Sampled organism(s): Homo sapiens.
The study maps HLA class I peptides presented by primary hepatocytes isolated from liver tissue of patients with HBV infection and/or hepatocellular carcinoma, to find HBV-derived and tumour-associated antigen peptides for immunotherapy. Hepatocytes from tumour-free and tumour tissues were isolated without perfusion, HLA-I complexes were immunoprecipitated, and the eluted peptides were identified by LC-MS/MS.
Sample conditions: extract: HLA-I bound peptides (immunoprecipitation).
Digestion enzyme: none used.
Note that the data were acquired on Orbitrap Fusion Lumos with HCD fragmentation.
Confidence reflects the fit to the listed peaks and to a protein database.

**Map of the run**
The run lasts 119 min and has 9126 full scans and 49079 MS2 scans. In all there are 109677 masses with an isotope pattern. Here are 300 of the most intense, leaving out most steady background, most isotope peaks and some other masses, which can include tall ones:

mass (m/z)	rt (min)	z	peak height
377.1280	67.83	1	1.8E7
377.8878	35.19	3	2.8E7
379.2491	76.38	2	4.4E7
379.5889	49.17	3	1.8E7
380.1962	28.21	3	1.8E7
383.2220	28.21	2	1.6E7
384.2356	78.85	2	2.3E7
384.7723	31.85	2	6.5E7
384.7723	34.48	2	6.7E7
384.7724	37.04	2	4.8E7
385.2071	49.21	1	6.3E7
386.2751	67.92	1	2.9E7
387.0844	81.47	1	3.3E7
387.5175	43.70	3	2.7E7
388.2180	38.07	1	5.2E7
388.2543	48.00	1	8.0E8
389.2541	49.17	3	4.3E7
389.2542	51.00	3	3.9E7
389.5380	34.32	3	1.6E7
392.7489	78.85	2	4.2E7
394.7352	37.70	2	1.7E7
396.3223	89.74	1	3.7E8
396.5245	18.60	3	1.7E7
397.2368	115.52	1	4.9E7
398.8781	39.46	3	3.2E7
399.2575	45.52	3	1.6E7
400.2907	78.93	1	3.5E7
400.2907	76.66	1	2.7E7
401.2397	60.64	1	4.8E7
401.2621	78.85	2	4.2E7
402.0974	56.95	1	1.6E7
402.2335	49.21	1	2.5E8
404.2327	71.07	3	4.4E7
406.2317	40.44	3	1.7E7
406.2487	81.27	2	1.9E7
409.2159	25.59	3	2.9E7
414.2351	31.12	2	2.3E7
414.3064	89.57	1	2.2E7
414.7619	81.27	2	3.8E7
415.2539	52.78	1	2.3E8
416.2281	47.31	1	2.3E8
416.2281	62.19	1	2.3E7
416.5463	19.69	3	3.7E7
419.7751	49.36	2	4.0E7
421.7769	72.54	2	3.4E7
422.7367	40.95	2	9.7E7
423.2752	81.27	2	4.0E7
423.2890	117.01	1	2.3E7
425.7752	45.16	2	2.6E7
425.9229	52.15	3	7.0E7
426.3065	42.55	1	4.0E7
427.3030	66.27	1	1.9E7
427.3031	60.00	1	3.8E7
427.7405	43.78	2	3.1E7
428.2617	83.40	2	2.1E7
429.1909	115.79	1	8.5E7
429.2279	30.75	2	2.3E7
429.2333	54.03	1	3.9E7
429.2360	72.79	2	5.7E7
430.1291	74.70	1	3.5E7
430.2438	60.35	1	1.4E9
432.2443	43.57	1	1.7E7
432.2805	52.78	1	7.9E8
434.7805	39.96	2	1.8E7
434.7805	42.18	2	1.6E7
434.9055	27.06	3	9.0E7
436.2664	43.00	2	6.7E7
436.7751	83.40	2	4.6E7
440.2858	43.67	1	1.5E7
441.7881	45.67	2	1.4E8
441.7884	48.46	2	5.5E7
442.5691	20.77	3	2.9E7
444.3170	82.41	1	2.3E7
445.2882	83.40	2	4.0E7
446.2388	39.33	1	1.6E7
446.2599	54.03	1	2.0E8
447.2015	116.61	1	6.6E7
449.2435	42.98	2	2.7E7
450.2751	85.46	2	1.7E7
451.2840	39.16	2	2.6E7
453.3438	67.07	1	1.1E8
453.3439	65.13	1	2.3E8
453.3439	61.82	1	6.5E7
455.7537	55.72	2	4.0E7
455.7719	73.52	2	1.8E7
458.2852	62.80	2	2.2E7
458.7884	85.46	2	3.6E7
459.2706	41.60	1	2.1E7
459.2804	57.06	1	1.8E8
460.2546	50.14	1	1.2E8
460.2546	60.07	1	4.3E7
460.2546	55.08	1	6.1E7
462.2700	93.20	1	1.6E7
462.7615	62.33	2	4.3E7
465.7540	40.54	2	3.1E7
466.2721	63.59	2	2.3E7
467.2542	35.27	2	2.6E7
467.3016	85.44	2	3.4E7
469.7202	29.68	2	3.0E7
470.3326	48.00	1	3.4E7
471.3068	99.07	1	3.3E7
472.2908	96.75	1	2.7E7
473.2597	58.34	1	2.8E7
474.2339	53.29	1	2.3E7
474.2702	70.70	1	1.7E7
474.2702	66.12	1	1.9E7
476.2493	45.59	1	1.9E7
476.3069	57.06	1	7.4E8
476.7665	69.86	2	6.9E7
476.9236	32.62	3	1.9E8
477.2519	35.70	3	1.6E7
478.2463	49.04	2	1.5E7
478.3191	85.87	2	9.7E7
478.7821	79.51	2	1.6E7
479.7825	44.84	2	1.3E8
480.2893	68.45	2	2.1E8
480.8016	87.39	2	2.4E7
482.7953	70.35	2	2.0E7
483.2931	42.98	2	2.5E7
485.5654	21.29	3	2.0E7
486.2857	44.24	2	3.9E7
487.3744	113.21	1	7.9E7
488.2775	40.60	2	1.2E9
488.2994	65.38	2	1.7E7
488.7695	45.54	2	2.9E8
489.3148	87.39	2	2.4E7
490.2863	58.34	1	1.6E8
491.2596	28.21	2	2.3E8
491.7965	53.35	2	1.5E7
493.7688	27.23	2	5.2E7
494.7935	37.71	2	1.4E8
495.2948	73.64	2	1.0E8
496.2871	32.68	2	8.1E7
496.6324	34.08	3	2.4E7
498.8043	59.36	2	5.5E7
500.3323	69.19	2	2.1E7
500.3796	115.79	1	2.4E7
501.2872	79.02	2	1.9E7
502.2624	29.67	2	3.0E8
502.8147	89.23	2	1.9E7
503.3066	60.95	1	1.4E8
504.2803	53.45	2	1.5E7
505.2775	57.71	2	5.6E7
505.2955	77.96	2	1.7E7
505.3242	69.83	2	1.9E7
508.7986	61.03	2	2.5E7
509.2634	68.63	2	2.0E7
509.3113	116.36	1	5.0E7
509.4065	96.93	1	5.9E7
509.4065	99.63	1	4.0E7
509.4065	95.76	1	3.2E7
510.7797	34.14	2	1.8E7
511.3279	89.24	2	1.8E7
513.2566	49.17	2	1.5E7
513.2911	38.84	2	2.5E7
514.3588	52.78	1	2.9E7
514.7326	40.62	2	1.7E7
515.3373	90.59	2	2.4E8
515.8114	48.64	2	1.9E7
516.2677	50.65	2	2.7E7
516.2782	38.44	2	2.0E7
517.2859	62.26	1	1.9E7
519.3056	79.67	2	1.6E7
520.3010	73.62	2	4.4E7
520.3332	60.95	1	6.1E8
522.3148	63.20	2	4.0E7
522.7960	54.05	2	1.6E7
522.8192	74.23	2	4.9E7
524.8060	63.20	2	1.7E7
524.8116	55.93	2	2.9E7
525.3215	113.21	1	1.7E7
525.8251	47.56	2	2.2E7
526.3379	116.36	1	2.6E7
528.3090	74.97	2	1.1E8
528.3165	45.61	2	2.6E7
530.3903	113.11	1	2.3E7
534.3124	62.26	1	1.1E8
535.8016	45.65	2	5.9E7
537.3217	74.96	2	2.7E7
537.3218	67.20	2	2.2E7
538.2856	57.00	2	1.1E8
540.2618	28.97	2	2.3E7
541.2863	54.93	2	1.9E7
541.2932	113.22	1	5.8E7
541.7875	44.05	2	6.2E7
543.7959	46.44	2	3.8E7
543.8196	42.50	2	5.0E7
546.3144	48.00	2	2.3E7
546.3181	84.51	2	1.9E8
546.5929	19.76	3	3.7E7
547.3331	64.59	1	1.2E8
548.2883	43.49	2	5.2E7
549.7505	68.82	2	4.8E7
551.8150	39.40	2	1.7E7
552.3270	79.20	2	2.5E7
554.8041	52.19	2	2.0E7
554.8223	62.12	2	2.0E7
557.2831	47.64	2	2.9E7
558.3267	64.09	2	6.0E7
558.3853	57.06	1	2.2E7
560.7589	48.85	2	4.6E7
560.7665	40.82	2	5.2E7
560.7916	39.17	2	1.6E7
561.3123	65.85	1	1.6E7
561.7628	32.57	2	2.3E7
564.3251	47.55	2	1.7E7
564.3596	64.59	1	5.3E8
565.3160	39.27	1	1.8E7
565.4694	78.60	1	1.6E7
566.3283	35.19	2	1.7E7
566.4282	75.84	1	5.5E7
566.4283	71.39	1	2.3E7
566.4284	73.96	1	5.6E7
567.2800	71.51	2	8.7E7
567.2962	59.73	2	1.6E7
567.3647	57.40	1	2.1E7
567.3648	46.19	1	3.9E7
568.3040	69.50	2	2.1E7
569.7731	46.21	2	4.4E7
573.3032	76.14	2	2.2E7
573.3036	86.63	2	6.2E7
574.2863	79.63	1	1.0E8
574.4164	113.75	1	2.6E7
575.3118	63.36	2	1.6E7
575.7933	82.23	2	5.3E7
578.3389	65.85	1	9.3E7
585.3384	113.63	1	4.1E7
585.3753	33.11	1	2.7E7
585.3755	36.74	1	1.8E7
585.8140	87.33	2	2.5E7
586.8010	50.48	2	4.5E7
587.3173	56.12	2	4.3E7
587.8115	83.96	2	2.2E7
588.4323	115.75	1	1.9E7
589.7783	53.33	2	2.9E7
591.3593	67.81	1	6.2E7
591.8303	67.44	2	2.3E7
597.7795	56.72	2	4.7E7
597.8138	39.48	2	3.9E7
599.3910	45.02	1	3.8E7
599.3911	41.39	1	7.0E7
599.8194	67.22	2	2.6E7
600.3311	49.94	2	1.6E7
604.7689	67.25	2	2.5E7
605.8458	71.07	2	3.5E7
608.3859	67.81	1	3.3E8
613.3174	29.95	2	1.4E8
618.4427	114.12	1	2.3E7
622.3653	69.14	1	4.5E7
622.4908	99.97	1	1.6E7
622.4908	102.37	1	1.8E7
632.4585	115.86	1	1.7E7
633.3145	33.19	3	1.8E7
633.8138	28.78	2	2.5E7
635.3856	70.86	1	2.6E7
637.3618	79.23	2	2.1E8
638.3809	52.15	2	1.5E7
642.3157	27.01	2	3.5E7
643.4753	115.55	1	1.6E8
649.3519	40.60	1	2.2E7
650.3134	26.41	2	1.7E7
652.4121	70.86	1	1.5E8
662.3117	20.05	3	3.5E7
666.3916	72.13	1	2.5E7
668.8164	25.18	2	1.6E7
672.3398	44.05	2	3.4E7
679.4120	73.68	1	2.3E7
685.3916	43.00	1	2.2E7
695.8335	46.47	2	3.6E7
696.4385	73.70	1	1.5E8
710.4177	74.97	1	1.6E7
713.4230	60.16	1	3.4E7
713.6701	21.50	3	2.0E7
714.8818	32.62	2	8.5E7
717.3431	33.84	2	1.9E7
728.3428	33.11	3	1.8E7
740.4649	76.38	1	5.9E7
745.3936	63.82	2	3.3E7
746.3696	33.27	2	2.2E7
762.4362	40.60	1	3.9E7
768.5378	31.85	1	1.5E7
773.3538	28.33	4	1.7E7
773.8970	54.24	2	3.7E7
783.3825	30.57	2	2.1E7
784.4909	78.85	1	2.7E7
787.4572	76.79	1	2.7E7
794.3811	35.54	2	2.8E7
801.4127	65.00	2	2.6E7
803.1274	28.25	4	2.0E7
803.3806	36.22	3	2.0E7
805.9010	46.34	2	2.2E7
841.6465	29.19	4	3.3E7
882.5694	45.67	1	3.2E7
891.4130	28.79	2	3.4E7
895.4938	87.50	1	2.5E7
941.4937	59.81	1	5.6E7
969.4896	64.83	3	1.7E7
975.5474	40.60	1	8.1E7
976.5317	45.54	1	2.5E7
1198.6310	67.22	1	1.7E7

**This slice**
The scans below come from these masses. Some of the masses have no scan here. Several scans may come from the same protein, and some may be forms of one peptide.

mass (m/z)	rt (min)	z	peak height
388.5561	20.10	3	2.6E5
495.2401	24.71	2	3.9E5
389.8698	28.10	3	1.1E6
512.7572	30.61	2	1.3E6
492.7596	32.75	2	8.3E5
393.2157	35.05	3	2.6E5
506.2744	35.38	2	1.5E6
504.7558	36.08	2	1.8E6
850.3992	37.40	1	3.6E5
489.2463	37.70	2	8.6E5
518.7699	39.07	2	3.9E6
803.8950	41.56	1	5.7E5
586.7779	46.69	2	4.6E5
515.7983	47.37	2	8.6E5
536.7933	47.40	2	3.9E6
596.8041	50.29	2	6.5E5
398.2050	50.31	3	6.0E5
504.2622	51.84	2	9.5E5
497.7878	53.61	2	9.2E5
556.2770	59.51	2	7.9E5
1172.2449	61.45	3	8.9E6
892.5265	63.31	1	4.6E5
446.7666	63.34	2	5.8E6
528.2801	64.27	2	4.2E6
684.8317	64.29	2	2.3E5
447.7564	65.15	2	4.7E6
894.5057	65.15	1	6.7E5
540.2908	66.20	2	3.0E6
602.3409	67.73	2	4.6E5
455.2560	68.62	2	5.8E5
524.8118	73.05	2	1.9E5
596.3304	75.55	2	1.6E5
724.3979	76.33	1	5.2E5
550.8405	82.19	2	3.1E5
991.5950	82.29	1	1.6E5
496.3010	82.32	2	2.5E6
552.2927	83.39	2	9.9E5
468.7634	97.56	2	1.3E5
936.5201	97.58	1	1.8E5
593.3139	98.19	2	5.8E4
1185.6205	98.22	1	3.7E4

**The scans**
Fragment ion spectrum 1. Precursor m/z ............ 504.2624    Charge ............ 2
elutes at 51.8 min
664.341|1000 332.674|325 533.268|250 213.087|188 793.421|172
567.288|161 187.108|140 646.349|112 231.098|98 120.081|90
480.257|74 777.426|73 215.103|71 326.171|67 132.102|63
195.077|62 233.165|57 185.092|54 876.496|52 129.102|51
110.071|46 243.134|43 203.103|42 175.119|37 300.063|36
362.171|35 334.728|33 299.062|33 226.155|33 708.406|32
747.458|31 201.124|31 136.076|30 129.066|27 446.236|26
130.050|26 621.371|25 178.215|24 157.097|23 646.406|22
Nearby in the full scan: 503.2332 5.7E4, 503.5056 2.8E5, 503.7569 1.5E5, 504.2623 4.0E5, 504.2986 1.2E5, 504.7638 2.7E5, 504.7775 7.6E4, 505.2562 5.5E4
Match: ETIPSFTGR
Assignment confidence: 99%
What each peak is:
  664.341 y6
  332.674 y6^2
  213.087 b2-18
  567.288 y5
  231.098 b2
  120.081 imm(F)
  480.257 y4
  777.426 y7
  326.171 b3-18
  185.092 internal PS
  203.103 a2
  175.119 y1
  157.097 internal PS-28

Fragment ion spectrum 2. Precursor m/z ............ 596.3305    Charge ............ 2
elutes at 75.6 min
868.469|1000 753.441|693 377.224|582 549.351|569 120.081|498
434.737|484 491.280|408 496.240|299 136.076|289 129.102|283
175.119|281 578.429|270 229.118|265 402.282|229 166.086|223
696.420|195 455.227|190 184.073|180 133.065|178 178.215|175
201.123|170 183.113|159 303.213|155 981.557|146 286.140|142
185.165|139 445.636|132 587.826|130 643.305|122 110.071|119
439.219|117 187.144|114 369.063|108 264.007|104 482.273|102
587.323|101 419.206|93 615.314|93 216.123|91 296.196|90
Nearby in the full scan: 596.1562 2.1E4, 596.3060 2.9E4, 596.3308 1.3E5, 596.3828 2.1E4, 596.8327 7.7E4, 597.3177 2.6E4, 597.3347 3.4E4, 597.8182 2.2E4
Match: (pyro)-QVIDGFFVKR
Assignment confidence: 99%
What each peak is:
  868.469 y7
  753.441 y6
  377.224 y6^2
  549.351 y4
  120.081 imm(F)
  434.737 y7^2
  491.280 y8^2
  496.240 b5
  175.119 y1
  229.118 internal ID
  402.282 y3
  696.420 y5
  201.123 internal ID-28
  183.113 a2
  303.213 y2
  981.557 y8
  286.140 internal IDG
  587.826 parent-18^2 13C
  643.305 b6
  439.219 b4
  482.273 y8-18^2
  587.323 parent-18^2
  615.314 a6
  296.196 a3

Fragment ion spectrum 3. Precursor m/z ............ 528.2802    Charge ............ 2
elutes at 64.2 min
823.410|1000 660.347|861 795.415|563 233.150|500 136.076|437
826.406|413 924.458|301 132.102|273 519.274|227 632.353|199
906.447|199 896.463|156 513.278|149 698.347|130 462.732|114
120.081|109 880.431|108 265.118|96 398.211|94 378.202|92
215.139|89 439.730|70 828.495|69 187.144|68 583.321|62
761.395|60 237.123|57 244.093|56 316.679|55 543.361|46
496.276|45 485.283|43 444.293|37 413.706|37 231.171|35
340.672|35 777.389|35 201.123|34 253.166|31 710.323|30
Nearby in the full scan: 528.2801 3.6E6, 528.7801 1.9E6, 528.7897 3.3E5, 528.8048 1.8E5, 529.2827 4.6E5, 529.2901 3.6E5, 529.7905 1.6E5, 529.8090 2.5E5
Match: IRDGAFYTL
Assignment confidence: 99%
What each peak is:
  823.410 b7
  660.347 b6
  795.415 a7
  233.150 y2
  136.076 imm(Y)
  924.458 b8
  132.102 y1
  519.274 parent-18^2
  632.353 a6
  906.447 b8-18
  896.463 a8
  513.278 b5
  462.732 b8^2
  120.081 imm(F)
  265.118 internal YT
  378.202 y3-18
  215.139 y2-18
  237.123 internal YT-28
  244.093 internal DGA
  485.283 a5
  253.166 b2-17

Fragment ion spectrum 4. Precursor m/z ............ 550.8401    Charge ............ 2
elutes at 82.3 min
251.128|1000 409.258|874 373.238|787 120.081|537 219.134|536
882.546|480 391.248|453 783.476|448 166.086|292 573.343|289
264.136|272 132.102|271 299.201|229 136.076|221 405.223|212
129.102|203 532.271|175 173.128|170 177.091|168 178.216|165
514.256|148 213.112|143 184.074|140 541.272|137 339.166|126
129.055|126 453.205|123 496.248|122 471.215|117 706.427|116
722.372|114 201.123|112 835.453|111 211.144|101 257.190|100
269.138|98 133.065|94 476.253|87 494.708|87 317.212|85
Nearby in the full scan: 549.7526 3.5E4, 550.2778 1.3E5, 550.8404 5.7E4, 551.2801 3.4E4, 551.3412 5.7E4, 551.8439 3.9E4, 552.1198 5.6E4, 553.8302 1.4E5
Match: KPFTVPLVSL
Assignment confidence: 90%
What each peak is:
  120.081 imm(F)
  219.134 y2
  882.546 b8
  783.476 b7
  573.343 b5
  132.102 y1
  201.123 y2-18

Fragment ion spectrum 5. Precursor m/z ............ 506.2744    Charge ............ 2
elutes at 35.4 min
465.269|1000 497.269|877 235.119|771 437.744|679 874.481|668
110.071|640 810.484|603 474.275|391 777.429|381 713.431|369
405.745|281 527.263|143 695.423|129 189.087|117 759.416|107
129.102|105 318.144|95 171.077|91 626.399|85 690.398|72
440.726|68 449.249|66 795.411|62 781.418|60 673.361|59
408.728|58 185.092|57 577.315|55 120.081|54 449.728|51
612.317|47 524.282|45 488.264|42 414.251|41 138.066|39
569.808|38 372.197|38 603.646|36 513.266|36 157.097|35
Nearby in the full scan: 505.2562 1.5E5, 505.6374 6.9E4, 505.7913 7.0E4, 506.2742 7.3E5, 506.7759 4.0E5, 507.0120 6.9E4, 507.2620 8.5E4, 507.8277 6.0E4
Match: HPSIM(ox)RAAL
Assignment confidence: 99%
What each peak is:
  497.269 parent-18^2
  235.119 b2
  437.744 y8^2
  874.481 y8
  110.071 imm(H)
  810.484 y8-64
  474.275 parent-64^2
  777.429 y7
  713.431 y7-64
  405.745 y8-64^2
  759.416 y7-18
  626.399 y6-64
  690.398 y6
  440.726 b8^2
  185.092 internal PS
  577.315 y5
  488.264 internal IM(ox)RA
  157.097 internal PS-28

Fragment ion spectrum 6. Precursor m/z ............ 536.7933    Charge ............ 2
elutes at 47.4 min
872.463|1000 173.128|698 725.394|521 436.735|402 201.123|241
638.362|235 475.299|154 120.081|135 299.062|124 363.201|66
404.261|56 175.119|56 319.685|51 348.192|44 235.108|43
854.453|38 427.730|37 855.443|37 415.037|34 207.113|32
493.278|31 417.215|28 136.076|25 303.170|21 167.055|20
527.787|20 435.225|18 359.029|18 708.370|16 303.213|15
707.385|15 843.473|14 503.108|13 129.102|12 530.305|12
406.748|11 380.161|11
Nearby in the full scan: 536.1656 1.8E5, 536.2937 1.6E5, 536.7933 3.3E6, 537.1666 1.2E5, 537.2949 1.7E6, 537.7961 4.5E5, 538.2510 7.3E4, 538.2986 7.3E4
Match: SIFSYATKR
Assignment confidence: 99%
What each peak is:
  872.463 y7
  173.128 a2
  725.394 y6
  436.735 y7^2
  201.123 b2
  638.362 y5
  475.299 y4
  120.081 imm(F)
  363.201 y6^2
  404.261 y3
  175.119 y1
  319.685 y5^2
  348.192 b3
  235.108 internal FS
  854.453 y7-18
  427.730 y7-18^2
  855.443 y7-17
  207.113 internal FS-28
  493.278 y8^2
  417.215 b4-18
  136.076 imm(Y)
  527.787 parent-18^2
  435.225 b4
  708.370 y6-17
  303.213 y2
  707.385 y6-18

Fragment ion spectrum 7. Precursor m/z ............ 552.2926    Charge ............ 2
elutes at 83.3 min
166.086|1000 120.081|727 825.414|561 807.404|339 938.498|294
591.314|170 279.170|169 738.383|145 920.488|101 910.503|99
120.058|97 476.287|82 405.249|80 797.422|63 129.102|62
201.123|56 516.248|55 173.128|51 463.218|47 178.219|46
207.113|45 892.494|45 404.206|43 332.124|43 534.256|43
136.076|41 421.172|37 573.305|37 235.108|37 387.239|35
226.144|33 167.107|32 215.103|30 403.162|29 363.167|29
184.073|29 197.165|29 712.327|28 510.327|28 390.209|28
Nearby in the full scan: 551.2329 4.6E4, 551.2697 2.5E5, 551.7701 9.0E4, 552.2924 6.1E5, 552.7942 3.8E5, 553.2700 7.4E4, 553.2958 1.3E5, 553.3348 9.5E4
Match: KYIADFSLF
Assignment confidence: 99%
What each peak is:
  166.086 y1
  120.081 imm(F)
  825.414 b7
  807.404 b7-18
  938.498 b8
  591.314 b5
  279.170 y2
  738.383 b6
  920.488 b8-18
  910.503 a8
  476.287 b4
  405.249 b3
  797.422 a7
  201.123 internal SL
  173.128 internal SL-28
  463.218 internal YIAD
  207.113 internal FS-28
  404.206 b7-18^2
  136.076 imm(Y)
  421.172 internal ADFS
  573.305 b5-18
  235.108 internal FS
  387.239 b3-18

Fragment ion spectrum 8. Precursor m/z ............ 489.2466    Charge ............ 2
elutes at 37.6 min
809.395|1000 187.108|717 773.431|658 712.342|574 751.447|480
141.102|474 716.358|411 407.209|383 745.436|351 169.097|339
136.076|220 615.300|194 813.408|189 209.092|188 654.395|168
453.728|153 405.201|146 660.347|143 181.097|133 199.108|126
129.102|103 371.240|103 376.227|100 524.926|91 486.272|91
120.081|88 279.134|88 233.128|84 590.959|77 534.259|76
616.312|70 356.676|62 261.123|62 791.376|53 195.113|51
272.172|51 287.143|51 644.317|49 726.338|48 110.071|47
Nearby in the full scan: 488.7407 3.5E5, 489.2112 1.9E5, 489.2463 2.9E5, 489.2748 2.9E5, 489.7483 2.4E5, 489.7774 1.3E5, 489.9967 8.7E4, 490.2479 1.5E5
Match: APPPPGHSAF
Assignment confidence: 90%
What each peak is:
  809.395 y8
  712.342 y7
  141.102 a2
  169.097 b2
  453.728 y9^2
  405.201 y8^2
  120.081 imm(F)
  356.676 y7^2
  110.071 imm(H)

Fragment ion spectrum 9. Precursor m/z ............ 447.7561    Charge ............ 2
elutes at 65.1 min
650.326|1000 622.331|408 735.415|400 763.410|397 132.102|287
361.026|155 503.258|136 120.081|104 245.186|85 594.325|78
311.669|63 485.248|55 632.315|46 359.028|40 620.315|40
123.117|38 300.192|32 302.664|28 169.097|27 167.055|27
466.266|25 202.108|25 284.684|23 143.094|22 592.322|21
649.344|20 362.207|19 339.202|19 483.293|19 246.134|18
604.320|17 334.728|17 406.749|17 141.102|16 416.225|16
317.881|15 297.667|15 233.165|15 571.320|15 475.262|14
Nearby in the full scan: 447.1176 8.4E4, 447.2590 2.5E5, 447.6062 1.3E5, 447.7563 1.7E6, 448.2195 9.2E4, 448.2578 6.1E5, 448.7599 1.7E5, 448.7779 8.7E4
Match: SRATSFLL
Assignment confidence: 98%
What each peak is:
  650.326 b6
  622.331 a6
  735.415 a7
  763.410 b7
  132.102 y1
  503.258 b5
  120.081 imm(F)
  245.186 y2
  485.248 b5-18
  632.315 b6-18
  416.225 b4
  475.262 a5

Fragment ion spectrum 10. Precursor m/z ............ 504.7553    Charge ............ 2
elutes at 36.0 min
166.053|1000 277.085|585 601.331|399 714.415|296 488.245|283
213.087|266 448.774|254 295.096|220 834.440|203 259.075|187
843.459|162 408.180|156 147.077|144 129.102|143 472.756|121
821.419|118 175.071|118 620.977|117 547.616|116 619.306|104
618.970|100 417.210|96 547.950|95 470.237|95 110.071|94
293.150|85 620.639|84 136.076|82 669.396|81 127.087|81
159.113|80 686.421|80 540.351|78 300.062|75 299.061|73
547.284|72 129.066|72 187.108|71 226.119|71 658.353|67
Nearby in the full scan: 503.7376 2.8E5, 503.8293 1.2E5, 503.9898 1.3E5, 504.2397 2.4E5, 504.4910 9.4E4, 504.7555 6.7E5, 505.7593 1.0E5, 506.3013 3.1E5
Match: SSNKALLEM(ox)
Assignment confidence: 99%
What each peak is:
  166.053 y1
  277.085 y2-18
  601.331 b6
  714.415 b7
  488.245 b5
  295.096 y2
  834.440 y7
  843.459 b8
  408.180 y3
  147.077 a2
  472.756 parent-64^2
  175.071 b2
  417.210 b4
  470.237 b5-18
  686.421 a7

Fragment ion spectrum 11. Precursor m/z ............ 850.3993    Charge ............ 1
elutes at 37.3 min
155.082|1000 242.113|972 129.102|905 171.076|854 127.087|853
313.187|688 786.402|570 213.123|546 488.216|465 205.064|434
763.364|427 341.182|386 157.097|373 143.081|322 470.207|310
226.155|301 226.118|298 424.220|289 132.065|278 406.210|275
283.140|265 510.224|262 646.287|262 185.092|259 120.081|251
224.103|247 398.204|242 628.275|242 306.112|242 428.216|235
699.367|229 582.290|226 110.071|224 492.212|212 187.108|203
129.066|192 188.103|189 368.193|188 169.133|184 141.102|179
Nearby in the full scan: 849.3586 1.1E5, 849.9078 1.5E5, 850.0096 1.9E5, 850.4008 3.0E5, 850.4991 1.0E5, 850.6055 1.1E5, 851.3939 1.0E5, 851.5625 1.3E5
Match: SPGVM(ox)GTSV
Assignment confidence: 99%
What each peak is:
  242.113 b3
  313.187 a4
  786.402 parent-64
  488.216 b5
  763.364 y8
  341.182 b4
  157.097 a2
  470.207 b5-18
  424.220 b5-64
  510.224 y5
  646.287 b7
  185.092 b2
  628.275 b7-18
  306.112 internal M(ox)GT
  699.367 y8-64
  582.290 b7-64
  492.212 y5-18
  187.108 y2-18

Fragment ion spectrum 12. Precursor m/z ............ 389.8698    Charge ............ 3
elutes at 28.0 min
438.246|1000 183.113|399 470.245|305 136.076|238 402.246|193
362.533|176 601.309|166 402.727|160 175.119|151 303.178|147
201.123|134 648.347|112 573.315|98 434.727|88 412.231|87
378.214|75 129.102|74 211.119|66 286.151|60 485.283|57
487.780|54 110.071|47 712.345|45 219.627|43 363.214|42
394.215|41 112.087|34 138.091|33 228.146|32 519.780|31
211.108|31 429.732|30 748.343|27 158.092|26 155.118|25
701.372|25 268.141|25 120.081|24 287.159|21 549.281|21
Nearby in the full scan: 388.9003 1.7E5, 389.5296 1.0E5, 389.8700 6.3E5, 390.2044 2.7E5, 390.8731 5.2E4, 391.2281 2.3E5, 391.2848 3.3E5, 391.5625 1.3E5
Match: EVARYM(ox)VQR
Assignment confidence: 99%
What each peak is:
  438.246 b4-18
  470.245 y7^2
  136.076 imm(Y)
  402.246 y3
  601.309 b5-18
  402.727 y6-64^2
  175.119 y1
  303.178 y2
  201.123 a2
  648.347 y5-64
  434.727 y6^2
  286.151 y2-17
  485.283 y4-64
  487.780 y8-64^2
  712.345 y5
  219.627 b4-18^2
  112.087 imm(R-17)
  228.146 internal AR
  519.780 y8^2
  211.108 b2-18
  748.343 b6-18
  158.092 y1-17
  549.281 y4

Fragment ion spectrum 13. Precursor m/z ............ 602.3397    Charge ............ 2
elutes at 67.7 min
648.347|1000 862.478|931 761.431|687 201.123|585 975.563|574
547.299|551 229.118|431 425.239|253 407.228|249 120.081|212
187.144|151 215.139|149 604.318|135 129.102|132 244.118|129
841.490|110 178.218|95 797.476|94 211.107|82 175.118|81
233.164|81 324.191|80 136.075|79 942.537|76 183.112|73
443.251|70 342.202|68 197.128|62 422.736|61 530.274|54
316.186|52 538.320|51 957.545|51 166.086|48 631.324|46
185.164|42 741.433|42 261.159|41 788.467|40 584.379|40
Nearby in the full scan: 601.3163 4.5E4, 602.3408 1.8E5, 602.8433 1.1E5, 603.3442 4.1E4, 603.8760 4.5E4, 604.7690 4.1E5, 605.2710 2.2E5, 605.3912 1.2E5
Match: EVLTITPFQR
Assignment confidence: 99%
What each peak is:
  648.347 y5
  862.478 y7
  761.431 y6
  201.123 a2
  975.563 y8
  547.299 y4
  229.118 b2
  425.239 b4-18
  120.081 imm(F)
  187.144 internal LT-28
  215.139 internal LT
  211.107 b2-18
  175.118 y1
  324.191 b3-18
  443.251 b4
  342.202 b3
  197.128 internal LT-18
  422.736 y7-18^2
  530.274 y4-17
  316.186 internal TIT
  538.320 b5-18
  957.545 y8-18
  631.324 y5-17

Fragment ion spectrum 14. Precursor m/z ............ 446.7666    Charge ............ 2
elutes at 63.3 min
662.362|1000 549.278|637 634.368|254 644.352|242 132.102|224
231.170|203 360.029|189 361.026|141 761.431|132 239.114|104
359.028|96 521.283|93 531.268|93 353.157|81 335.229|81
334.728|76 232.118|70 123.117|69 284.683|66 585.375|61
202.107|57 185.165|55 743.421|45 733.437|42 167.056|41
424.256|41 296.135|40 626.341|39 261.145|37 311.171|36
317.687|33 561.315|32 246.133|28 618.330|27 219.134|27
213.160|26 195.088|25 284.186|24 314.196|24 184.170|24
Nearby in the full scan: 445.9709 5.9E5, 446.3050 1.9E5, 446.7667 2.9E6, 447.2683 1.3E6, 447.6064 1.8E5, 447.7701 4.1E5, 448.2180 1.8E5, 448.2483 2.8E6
Match: THGGPVLVI
Assignment confidence: 99%
What each peak is:
  662.362 b7
  549.278 b6
  634.368 a7
  644.352 b7-18
  132.102 y1
  231.170 y2
  761.431 b8
  239.114 b2
  521.283 a6
  531.268 b6-18
  353.157 b4
  743.421 b8-18
  733.437 a8
  296.135 b3
  311.171 internal GGPV
  213.160 y2-18
  195.088 internal HG

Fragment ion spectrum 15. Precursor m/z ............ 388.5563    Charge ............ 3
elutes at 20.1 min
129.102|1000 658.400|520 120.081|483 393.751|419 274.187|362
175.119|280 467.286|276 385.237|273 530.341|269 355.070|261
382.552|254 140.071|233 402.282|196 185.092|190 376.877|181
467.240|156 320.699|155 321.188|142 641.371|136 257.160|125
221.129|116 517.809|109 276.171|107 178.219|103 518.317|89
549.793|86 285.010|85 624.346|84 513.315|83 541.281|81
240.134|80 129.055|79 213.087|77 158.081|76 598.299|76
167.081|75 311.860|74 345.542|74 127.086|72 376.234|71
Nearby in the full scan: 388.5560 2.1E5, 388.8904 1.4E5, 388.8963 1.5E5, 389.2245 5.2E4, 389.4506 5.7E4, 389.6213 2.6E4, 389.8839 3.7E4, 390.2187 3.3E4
Match: ETFKQQKVR
Assignment confidence: 99%
What each peak is:
  658.400 y5
  120.081 imm(F)
  393.751 y6^2
  274.187 y2
  175.119 y1
  467.286 y7^2
  385.237 y6-17^2
  530.341 y4
  382.552 parent-18^3
  402.282 y3
  321.188 y5-17^2
  641.371 y5-17
  257.160 y2-17
  517.809 y8^2
  276.171 internal FK
  513.315 y4-17
  213.087 b2-18
  311.860 y7^3
  345.542 y8^3

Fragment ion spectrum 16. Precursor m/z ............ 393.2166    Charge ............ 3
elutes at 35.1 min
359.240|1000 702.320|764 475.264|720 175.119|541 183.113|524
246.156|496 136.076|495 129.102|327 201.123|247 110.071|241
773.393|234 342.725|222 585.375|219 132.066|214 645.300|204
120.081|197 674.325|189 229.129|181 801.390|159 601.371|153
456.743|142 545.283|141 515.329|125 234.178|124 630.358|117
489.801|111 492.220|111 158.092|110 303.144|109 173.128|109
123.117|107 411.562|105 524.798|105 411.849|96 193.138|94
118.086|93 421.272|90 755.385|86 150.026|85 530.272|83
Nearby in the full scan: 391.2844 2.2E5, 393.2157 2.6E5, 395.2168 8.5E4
Match: EVYRDGVIAR
Assignment confidence: 99%
What each peak is:
  359.240 y3
  702.320 b6-18
  475.264 y8^2
  175.119 y1
  246.156 y2
  136.076 imm(Y)
  201.123 a2
  645.300 b5-18
  229.129 y2-17
  801.390 b7-18
  515.329 y5
  630.358 y6
  492.220 internal YRDG
  158.092 y1-17
  524.798 y9^2
  530.272 b4-18

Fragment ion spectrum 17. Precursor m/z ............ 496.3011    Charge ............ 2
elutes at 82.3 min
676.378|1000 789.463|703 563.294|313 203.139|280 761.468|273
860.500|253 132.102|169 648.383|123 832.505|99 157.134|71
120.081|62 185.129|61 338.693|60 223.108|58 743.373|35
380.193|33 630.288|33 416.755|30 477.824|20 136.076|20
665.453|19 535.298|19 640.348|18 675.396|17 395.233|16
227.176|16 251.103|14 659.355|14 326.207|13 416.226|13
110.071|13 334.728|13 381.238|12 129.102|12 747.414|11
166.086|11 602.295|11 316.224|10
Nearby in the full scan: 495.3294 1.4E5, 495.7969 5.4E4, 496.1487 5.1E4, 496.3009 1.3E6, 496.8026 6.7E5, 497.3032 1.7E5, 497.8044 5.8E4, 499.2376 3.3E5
Match: RATSFLLAL
Assignment confidence: 99%
What each peak is:
  676.378 b6
  789.463 b7
  563.294 b5
  203.139 y2
  761.468 a7
  860.500 b8
  132.102 y1
  648.383 a6
  832.505 a8
  120.081 imm(F)
  185.129 y2-18
  338.693 b6^2
  535.298 a5
  395.233 b7^2
  227.176 internal LL
  659.355 b6-17
  416.226 b4
  316.224 y3

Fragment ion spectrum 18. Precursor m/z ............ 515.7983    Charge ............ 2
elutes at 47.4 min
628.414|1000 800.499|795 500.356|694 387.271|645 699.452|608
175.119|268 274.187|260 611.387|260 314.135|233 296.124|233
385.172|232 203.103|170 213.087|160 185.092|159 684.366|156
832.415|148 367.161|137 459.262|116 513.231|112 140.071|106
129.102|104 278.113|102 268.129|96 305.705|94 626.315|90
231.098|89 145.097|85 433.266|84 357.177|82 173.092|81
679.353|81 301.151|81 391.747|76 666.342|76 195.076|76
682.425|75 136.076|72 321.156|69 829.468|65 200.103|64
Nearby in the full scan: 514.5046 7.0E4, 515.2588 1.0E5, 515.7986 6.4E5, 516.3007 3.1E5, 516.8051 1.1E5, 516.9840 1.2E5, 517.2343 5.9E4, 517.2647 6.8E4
Match: ETTAQILVR
Assignment confidence: 99%
What each peak is:
  628.414 y5
  800.499 y7
  500.356 y4
  387.271 y3
  699.452 y6
  175.119 y1
  274.187 y2
  611.387 y5-17
  314.135 b3-18
  385.172 b4-18
  203.103 a2
  213.087 b2-18
  513.231 b5-18
  626.315 b6-18
  231.098 b2
  145.097 internal TA-28
  173.092 internal TA
  301.151 internal TAQ
  391.747 y7-18^2
  682.425 y6-17
  200.103 internal AQ

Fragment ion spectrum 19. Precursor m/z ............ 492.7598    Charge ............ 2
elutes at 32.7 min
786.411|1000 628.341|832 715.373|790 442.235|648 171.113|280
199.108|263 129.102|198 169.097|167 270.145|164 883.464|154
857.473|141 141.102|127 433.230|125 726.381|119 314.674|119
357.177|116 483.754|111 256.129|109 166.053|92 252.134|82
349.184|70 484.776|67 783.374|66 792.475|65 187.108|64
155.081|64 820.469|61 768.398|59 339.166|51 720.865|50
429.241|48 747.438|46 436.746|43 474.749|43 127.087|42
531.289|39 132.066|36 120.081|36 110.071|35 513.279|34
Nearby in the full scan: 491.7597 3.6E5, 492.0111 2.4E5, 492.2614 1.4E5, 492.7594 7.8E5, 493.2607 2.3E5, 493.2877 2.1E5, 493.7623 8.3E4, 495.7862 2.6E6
Match: TPASPNREL
Assignment confidence: 99%
What each peak is:
  786.411 y7
  628.341 y5
  715.373 y6
  442.235 y8^2
  171.113 a2
  199.108 b2
  169.097 internal PA
  270.145 b3
  883.464 y8
  141.102 internal PA-28
  433.230 y8-18^2
  314.674 y5^2
  357.177 b4
  483.754 parent-18^2
  256.129 internal PAS
  252.134 b3-18
  349.184 y6-18^2
  768.398 y7-18
  339.166 b4-18
  531.289 y4
  513.279 y4-18

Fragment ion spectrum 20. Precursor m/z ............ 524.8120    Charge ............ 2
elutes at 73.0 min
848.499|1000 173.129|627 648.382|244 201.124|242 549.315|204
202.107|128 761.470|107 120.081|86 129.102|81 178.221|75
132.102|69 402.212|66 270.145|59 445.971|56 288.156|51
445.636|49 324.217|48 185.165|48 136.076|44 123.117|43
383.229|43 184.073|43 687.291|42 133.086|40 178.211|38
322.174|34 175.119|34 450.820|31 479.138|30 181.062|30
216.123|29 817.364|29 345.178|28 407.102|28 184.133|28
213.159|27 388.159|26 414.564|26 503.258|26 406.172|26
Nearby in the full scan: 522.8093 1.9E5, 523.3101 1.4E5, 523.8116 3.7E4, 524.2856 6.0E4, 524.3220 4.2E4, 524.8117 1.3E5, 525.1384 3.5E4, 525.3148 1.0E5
Match: TVSLVFNLR
Assignment confidence: 98%
What each peak is:
  848.499 y7
  173.129 a2
  648.382 y5
  201.124 b2
  549.315 y4
  761.470 y6
  120.081 imm(F)
  270.145 b3-18
  288.156 b3
  185.165 internal LV-28
  383.229 b4-18
  175.119 y1
  213.159 internal LV

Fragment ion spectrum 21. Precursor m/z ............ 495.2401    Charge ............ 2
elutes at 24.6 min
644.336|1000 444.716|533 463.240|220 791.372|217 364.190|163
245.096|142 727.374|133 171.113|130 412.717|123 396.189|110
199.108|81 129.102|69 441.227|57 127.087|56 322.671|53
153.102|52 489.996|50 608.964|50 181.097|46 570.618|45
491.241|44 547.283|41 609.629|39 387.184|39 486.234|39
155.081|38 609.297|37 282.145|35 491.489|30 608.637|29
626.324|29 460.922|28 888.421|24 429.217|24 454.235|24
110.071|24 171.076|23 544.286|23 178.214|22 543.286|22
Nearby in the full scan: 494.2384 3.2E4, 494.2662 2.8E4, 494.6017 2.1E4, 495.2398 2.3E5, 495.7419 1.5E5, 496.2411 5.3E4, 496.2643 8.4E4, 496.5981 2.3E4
Match: TPM(ox)PSRPST
Assignment confidence: 99%
What each peak is:
  644.336 y6
  444.716 y8^2
  463.240 parent-64^2
  791.372 y7
  364.190 y7-64^2
  245.096 internal PM(ox)
  727.374 y7-64
  171.113 a2
  412.717 y8-64^2
  396.189 y7^2
  199.108 b2
  322.671 y6^2
  181.097 b2-18
  547.283 y5
  387.184 y7-18^2
  486.234 parent-18^2
  282.145 b3-64
  626.324 y6-18
  888.421 y8

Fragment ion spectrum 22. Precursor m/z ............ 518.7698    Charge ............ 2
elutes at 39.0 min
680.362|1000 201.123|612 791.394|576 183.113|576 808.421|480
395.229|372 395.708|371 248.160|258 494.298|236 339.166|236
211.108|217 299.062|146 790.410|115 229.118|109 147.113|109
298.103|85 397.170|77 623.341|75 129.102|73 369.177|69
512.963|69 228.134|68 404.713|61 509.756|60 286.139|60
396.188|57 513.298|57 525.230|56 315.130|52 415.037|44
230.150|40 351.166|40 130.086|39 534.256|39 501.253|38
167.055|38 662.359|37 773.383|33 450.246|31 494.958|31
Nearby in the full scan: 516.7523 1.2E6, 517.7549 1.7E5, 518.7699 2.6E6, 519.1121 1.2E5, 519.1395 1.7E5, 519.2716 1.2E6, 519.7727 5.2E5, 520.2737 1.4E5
Match: EVQGEVFTK
Assignment confidence: 99%
What each peak is:
  680.362 y6
  201.123 a2
  791.394 y7-17
  808.421 y7
  395.229 y3
  395.708 y7-18^2
  248.160 y2
  494.298 y4
  339.166 b3-18
  211.108 b2-18
  790.410 y7-18
  229.118 b2
  147.113 y1
  397.170 b4-17
  623.341 y5
  129.102 y1-18
  228.134 internal VQ
  404.713 y7^2
  286.139 internal GEV
  396.188 b4-18
  525.230 b5-18
  315.130 internal QGE
  230.150 y2-18
  130.086 y1-17

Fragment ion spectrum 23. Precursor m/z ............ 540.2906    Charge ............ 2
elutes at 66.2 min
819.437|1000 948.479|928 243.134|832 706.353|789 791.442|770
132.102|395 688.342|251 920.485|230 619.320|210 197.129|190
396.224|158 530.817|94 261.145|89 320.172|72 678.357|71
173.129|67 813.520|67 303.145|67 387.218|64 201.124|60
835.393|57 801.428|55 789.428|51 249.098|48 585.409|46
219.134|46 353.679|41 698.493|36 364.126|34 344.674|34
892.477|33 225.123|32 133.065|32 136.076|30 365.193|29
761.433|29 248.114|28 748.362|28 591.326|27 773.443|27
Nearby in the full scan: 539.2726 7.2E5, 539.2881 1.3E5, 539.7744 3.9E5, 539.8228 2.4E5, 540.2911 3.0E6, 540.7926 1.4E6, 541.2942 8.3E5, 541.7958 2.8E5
Match: YRIGESIEL
Assignment confidence: 99%
What each peak is:
  819.437 b7
  948.479 b8
  243.134 y2-18
  706.353 b6
  132.102 y1
  688.342 b6-18
  920.485 a8
  619.320 b5
  261.145 y2
  320.172 b2
  173.129 internal SI-28
  303.145 b2-17
  201.124 internal SI
  801.428 b7-18
  353.679 b6^2
  344.674 b6-18^2
  136.076 imm(Y)
  591.326 a5
Apparently also in the isolation window: QHDLALLRL (2+), giving y5 585.409, b6 678.357, y6 698.493, b7 791.442, y7 813.520

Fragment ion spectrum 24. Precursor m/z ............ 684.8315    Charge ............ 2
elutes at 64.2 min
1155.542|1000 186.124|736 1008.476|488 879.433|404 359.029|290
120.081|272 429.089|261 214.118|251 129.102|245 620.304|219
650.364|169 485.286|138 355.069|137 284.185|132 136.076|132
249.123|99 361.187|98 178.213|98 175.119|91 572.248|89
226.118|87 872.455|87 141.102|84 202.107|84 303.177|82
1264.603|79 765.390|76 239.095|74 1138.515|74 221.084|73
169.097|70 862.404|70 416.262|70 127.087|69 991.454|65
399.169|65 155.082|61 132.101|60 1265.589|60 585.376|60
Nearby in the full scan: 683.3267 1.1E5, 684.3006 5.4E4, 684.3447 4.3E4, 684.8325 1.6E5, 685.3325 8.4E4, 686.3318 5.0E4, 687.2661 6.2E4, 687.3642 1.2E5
Match: NVFENDSFLQR
Assignment confidence: 99%
What each peak is:
  1155.542 y9
  186.124 a2
  1008.476 y8
  879.433 y7
  120.081 imm(F)
  214.118 b2
  650.364 y5
  361.187 b3
  175.119 y1
  303.177 y2
  765.390 y6
  1138.515 y9-17
  862.404 y7-17
  416.262 y3
  991.454 y8-17

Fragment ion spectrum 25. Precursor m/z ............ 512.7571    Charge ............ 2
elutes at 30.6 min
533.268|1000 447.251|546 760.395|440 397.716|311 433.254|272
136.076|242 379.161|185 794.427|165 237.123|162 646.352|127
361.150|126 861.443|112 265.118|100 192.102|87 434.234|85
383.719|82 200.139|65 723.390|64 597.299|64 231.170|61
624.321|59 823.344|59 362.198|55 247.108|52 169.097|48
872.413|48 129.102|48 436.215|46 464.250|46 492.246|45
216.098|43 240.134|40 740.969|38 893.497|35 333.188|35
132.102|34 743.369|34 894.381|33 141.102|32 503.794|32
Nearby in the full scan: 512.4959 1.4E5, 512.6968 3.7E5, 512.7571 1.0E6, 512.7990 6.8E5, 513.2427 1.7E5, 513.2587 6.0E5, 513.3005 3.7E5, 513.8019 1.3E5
Match: YTNLPSSSR
Assignment confidence: 99%
What each peak is:
  533.268 y5
  760.395 y7
  136.076 imm(Y)
  379.161 b3
  237.123 a2
  646.352 y6
  361.150 b3-18
  861.443 y8
  265.118 b2
  247.108 b2-18
  436.215 y4
  464.250 a4
  492.246 b4
  216.098 internal TN
  743.369 y7-17

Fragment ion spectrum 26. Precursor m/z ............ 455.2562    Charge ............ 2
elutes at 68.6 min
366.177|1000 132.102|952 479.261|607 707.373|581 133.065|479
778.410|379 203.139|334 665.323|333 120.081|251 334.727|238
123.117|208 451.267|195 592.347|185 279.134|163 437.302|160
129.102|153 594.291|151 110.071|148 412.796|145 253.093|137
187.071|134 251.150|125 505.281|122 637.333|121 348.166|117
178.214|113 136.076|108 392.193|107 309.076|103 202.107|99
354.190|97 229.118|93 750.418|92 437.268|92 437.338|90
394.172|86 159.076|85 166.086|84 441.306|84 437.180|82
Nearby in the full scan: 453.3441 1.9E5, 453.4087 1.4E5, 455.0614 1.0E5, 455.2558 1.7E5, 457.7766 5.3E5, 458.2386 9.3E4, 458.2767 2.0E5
Match: IDHILDAL
Assignment confidence: 90%
What each peak is:
  366.177 b3
  132.102 y1
  479.261 b4
  707.373 b6
  778.410 b7
  203.139 y2
  451.267 a4
  592.347 b5
  110.071 imm(H)
  253.093 internal DH
  187.071 internal DA
  251.150 internal HI
  348.166 b3-18
  354.190 b6^2
  229.118 b2
  750.418 a7
  159.076 internal DA-28

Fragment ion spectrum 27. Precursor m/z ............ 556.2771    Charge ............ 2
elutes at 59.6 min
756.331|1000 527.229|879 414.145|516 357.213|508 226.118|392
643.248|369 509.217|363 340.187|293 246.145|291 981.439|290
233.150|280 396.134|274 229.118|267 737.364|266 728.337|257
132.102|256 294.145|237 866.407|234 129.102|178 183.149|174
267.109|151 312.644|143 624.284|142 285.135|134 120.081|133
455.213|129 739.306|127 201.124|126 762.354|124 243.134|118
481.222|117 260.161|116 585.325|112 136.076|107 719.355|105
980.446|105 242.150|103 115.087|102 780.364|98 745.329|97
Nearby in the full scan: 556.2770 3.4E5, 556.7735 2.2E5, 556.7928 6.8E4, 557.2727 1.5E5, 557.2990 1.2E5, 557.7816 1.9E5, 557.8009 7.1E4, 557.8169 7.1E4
Match: EHM(ox)IPIENL
Assignment confidence: 99%
What each peak is:
  527.229 b4
  414.145 b3
  509.217 b4-18
  340.187 internal PIE
  246.145 y2
  396.134 b3-18
  229.118 y2-17
  737.364 b6
  132.102 y1
  866.407 b7
  267.109 b2
  312.644 b5^2
  624.284 b5
  243.134 internal IE
  585.325 y5
  719.355 b6-18
  980.446 b8

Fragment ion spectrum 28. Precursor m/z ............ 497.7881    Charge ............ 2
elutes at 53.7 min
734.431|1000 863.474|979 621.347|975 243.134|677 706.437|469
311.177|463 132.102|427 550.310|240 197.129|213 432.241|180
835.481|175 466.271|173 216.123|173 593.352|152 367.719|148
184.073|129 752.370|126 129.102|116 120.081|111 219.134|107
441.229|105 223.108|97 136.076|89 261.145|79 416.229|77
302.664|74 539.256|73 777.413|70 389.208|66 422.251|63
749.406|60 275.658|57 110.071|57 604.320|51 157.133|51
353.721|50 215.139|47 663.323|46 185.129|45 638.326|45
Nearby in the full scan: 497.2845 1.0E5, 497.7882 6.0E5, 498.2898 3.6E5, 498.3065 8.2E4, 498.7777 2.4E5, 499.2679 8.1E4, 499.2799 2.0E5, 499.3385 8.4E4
Match: RPPAQALEI
Assignment confidence: 99%
What each peak is:
  734.431 b7
  863.474 b8
  621.347 b6
  243.134 y2-18
  706.437 a7
  311.177 b6^2
  132.102 y1
  550.310 b5
  432.241 b8^2
  835.481 a8
  593.352 a6
  367.719 b7^2
  261.145 y2
  302.664 b6-17^2
  422.251 b4
  275.658 b5^2
  604.320 b6-17
  157.133 internal AL-28
  185.129 internal AL

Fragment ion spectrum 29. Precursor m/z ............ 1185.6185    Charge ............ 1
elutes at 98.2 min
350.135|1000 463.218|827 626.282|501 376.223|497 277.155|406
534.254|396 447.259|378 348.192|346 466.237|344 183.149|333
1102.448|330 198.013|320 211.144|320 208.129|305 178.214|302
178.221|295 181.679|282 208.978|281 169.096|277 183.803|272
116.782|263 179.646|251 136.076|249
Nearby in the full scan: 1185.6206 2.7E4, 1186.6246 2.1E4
Match: IYADYIAPLF
Assignment confidence: 99%
What each peak is:
  350.135 internal YAD
  463.218 b4
  626.282 b5
  376.223 y3
  277.155 b2
  447.259 y4
  348.192 b3
  136.076 imm(Y)

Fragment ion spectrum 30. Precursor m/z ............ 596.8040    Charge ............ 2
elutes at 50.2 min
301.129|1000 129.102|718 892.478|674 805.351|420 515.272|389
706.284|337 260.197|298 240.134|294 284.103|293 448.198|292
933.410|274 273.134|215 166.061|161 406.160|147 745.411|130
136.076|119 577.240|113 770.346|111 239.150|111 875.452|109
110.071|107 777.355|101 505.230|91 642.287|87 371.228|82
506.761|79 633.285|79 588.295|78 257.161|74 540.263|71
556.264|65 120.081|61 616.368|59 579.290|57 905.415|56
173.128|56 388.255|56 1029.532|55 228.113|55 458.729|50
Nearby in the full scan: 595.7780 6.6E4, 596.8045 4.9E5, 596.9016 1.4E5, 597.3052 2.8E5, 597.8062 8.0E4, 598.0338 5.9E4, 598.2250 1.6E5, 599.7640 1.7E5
Match: YHFEEVQKL
Assignment confidence: 99%
What each peak is:
  301.129 b2
  892.478 y7
  805.351 b6
  515.272 y8^2
  706.284 b5
  260.197 y2
  448.198 b3
  933.410 b7
  273.134 a2
  406.160 internal FEE
  745.411 y6
  136.076 imm(Y)
  577.240 b4
  875.452 y7-17
  110.071 imm(H)
  777.355 a6
  505.230 internal FEEV
  371.228 y3-17
  506.761 y8-17^2
  588.295 parent-17^2
  257.161 internal QK
  120.081 imm(F)
  616.368 y5
  905.415 a7
  388.255 y3
  1029.532 y8

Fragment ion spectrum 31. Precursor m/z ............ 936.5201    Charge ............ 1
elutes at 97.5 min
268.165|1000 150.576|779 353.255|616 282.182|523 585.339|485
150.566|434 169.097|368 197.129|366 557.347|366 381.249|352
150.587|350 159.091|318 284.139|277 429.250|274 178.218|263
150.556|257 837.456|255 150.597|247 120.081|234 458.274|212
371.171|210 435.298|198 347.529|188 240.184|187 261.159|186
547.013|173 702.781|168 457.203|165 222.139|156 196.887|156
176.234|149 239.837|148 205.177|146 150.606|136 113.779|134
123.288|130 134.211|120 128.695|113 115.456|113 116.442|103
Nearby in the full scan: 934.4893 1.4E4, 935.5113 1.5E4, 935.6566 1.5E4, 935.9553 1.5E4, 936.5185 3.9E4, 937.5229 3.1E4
Match: VPAIFGVSF
Assignment confidence: 90%
What each peak is:
  268.165 b3
  353.255 a4
  282.182 internal PAI
  585.339 b6
  197.129 b2
  557.347 a6
  381.249 b4
  429.250 internal PAIF
  837.456 y8
  120.081 imm(F)

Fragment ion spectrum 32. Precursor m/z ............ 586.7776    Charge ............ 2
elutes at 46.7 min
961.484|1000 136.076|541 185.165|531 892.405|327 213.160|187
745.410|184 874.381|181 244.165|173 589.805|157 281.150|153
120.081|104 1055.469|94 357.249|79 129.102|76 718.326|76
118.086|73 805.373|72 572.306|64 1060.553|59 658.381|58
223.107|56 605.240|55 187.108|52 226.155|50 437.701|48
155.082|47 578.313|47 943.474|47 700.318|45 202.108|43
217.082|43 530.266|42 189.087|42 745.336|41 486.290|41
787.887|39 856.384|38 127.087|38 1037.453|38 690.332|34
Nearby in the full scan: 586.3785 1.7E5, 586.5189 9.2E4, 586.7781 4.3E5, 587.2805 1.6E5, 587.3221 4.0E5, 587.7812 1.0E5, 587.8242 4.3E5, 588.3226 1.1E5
Match: FPKESDTSYV
Assignment confidence: 90%
What each peak is:
  136.076 imm(Y)
  892.405 b8
  281.150 y2
  120.081 imm(F)
  1055.469 b9
  118.086 y1
  805.373 b7
  437.701 b8-18^2
  1037.453 b9-18

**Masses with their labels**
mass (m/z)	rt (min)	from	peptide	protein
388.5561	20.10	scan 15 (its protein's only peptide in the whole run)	ETFKQQKVR	SLC27A3 (rests on one peptide)
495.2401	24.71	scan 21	TPM(ox)PSRPST	MAP4
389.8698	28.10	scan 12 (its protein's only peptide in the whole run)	EVARYM(ox)VQR	EHMT2 (rests on one peptide)
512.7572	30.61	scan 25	YTNLPSSSR	CSF1R
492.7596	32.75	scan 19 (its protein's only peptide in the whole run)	TPASPNREL	RAB3IL1 (rests on one peptide)
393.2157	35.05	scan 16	EVYRDGVIAR	LNX2
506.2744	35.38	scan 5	HPSIM(ox)RAAL	LRP1
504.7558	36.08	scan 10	SSNKALLEM(ox)	TXLNA
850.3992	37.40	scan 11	SPGVM(ox)GTSV	NUP214
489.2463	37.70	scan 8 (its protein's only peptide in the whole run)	APPPPGHSAF	APOA5 (rests on one peptide)
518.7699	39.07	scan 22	EVQGEVFTK	CRP
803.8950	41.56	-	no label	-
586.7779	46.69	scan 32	FPKESDTSYV	CRP
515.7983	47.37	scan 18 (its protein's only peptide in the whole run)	ETTAQILVR	SLC8B1 (rests on one peptide)
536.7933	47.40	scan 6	SIFSYATKR	CRP
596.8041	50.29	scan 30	YHFEEVQKL	CPNE2
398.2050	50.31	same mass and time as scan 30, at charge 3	YHFEEVQKL	CPNE2
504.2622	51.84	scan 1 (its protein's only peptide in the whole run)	ETIPSFTGR	TNFRSF14 (rests on one peptide)
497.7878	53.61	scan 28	RPPAQALEI	MAP4
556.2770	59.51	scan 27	EHM(ox)IPIENL	LRP1
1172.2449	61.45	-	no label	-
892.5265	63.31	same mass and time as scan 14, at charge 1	THGGPVLVI	CSF1R
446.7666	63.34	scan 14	THGGPVLVI	CSF1R
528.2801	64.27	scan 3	IRDGAFYTL	UGT1A1
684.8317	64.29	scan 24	NVFENDSFLQR	UGT1A1
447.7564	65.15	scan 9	SRATSFLL	RPN1
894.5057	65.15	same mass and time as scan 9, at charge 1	SRATSFLL	RPN1
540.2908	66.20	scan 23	YRIGESIEL	C6
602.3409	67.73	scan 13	EVLTITPFQR	C6
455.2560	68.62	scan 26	IDHILDAL	RPN1
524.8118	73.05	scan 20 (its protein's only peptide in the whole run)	TVSLVFNLR	TMEM222 (rests on one peptide)
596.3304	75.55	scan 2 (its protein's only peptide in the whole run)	(pyro)-QVIDGFFVKR	MUS81 (rests on one peptide)
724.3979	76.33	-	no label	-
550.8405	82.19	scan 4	KPFTVPLVSL	CPNE2
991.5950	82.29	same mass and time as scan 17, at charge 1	RATSFLLAL	RPN1
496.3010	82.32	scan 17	RATSFLLAL	RPN1
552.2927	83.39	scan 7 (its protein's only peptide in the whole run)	KYIADFSLF	KCNJ10 (rests on one peptide)
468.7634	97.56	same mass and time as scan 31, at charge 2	VPAIFGVSF	GPAT4
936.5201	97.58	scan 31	VPAIFGVSF	GPAT4
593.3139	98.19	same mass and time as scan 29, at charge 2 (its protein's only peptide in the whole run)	IYADYIAPLF	ZMPSTE24 (rests on one peptide)
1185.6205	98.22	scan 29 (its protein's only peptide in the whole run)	IYADYIAPLF	ZMPSTE24 (rests on one peptide)

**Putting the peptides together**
- Scans 3 and 24: 2 peptides of UDP-glucuronosyltransferase 1A1 (UGT1A1, P22309). These scans cover residues 68-76 and 98-108 of its 533 residues.
- Scans 4 and 30: 2 peptides of Copine-2 (CPNE2, Q96FN4). These scans cover residues 83-91 and 208-217 of its 548 residues.
- Scans 5 and 27: 2 peptides of Prolow-density lipoprotein receptor-related protein 1 (LRP1, Q07954). These scans cover residues 550-558 and 2355-2363 of its 4544 residues.
- Scans 6, 22 and 32: 3 peptides of C-reactive protein (CRP, P02741). These scans cover residues 29-38, 68-76 and 211-219 of its 224 residues.
- Scans 9, 17 and 26: 3 peptides of Dolichyl-diphosphooligosaccharide--protein glycosyltransferase subunit 1 (RPN1, P04843). These scans cover residues 64-73 and 600-607 of its 607 residues.
- Scans 13 and 23: 2 peptides of Complement component C6 (C6, P13671). These scans cover residues 711-720 and 722-730 of its 934 residues.
- Scans 14 and 25: 2 peptides of Macrophage colony-stimulating factor 1 receptor (CSF1R, P07333). These scans cover residues 654-662 and 923-931 of its 972 residues.
- Scans 21 and 28: 2 peptides of Microtubule-associated protein 4 (MAP4, P27816). These scans cover residues 233-241 and 892-900 of its 1152 residues.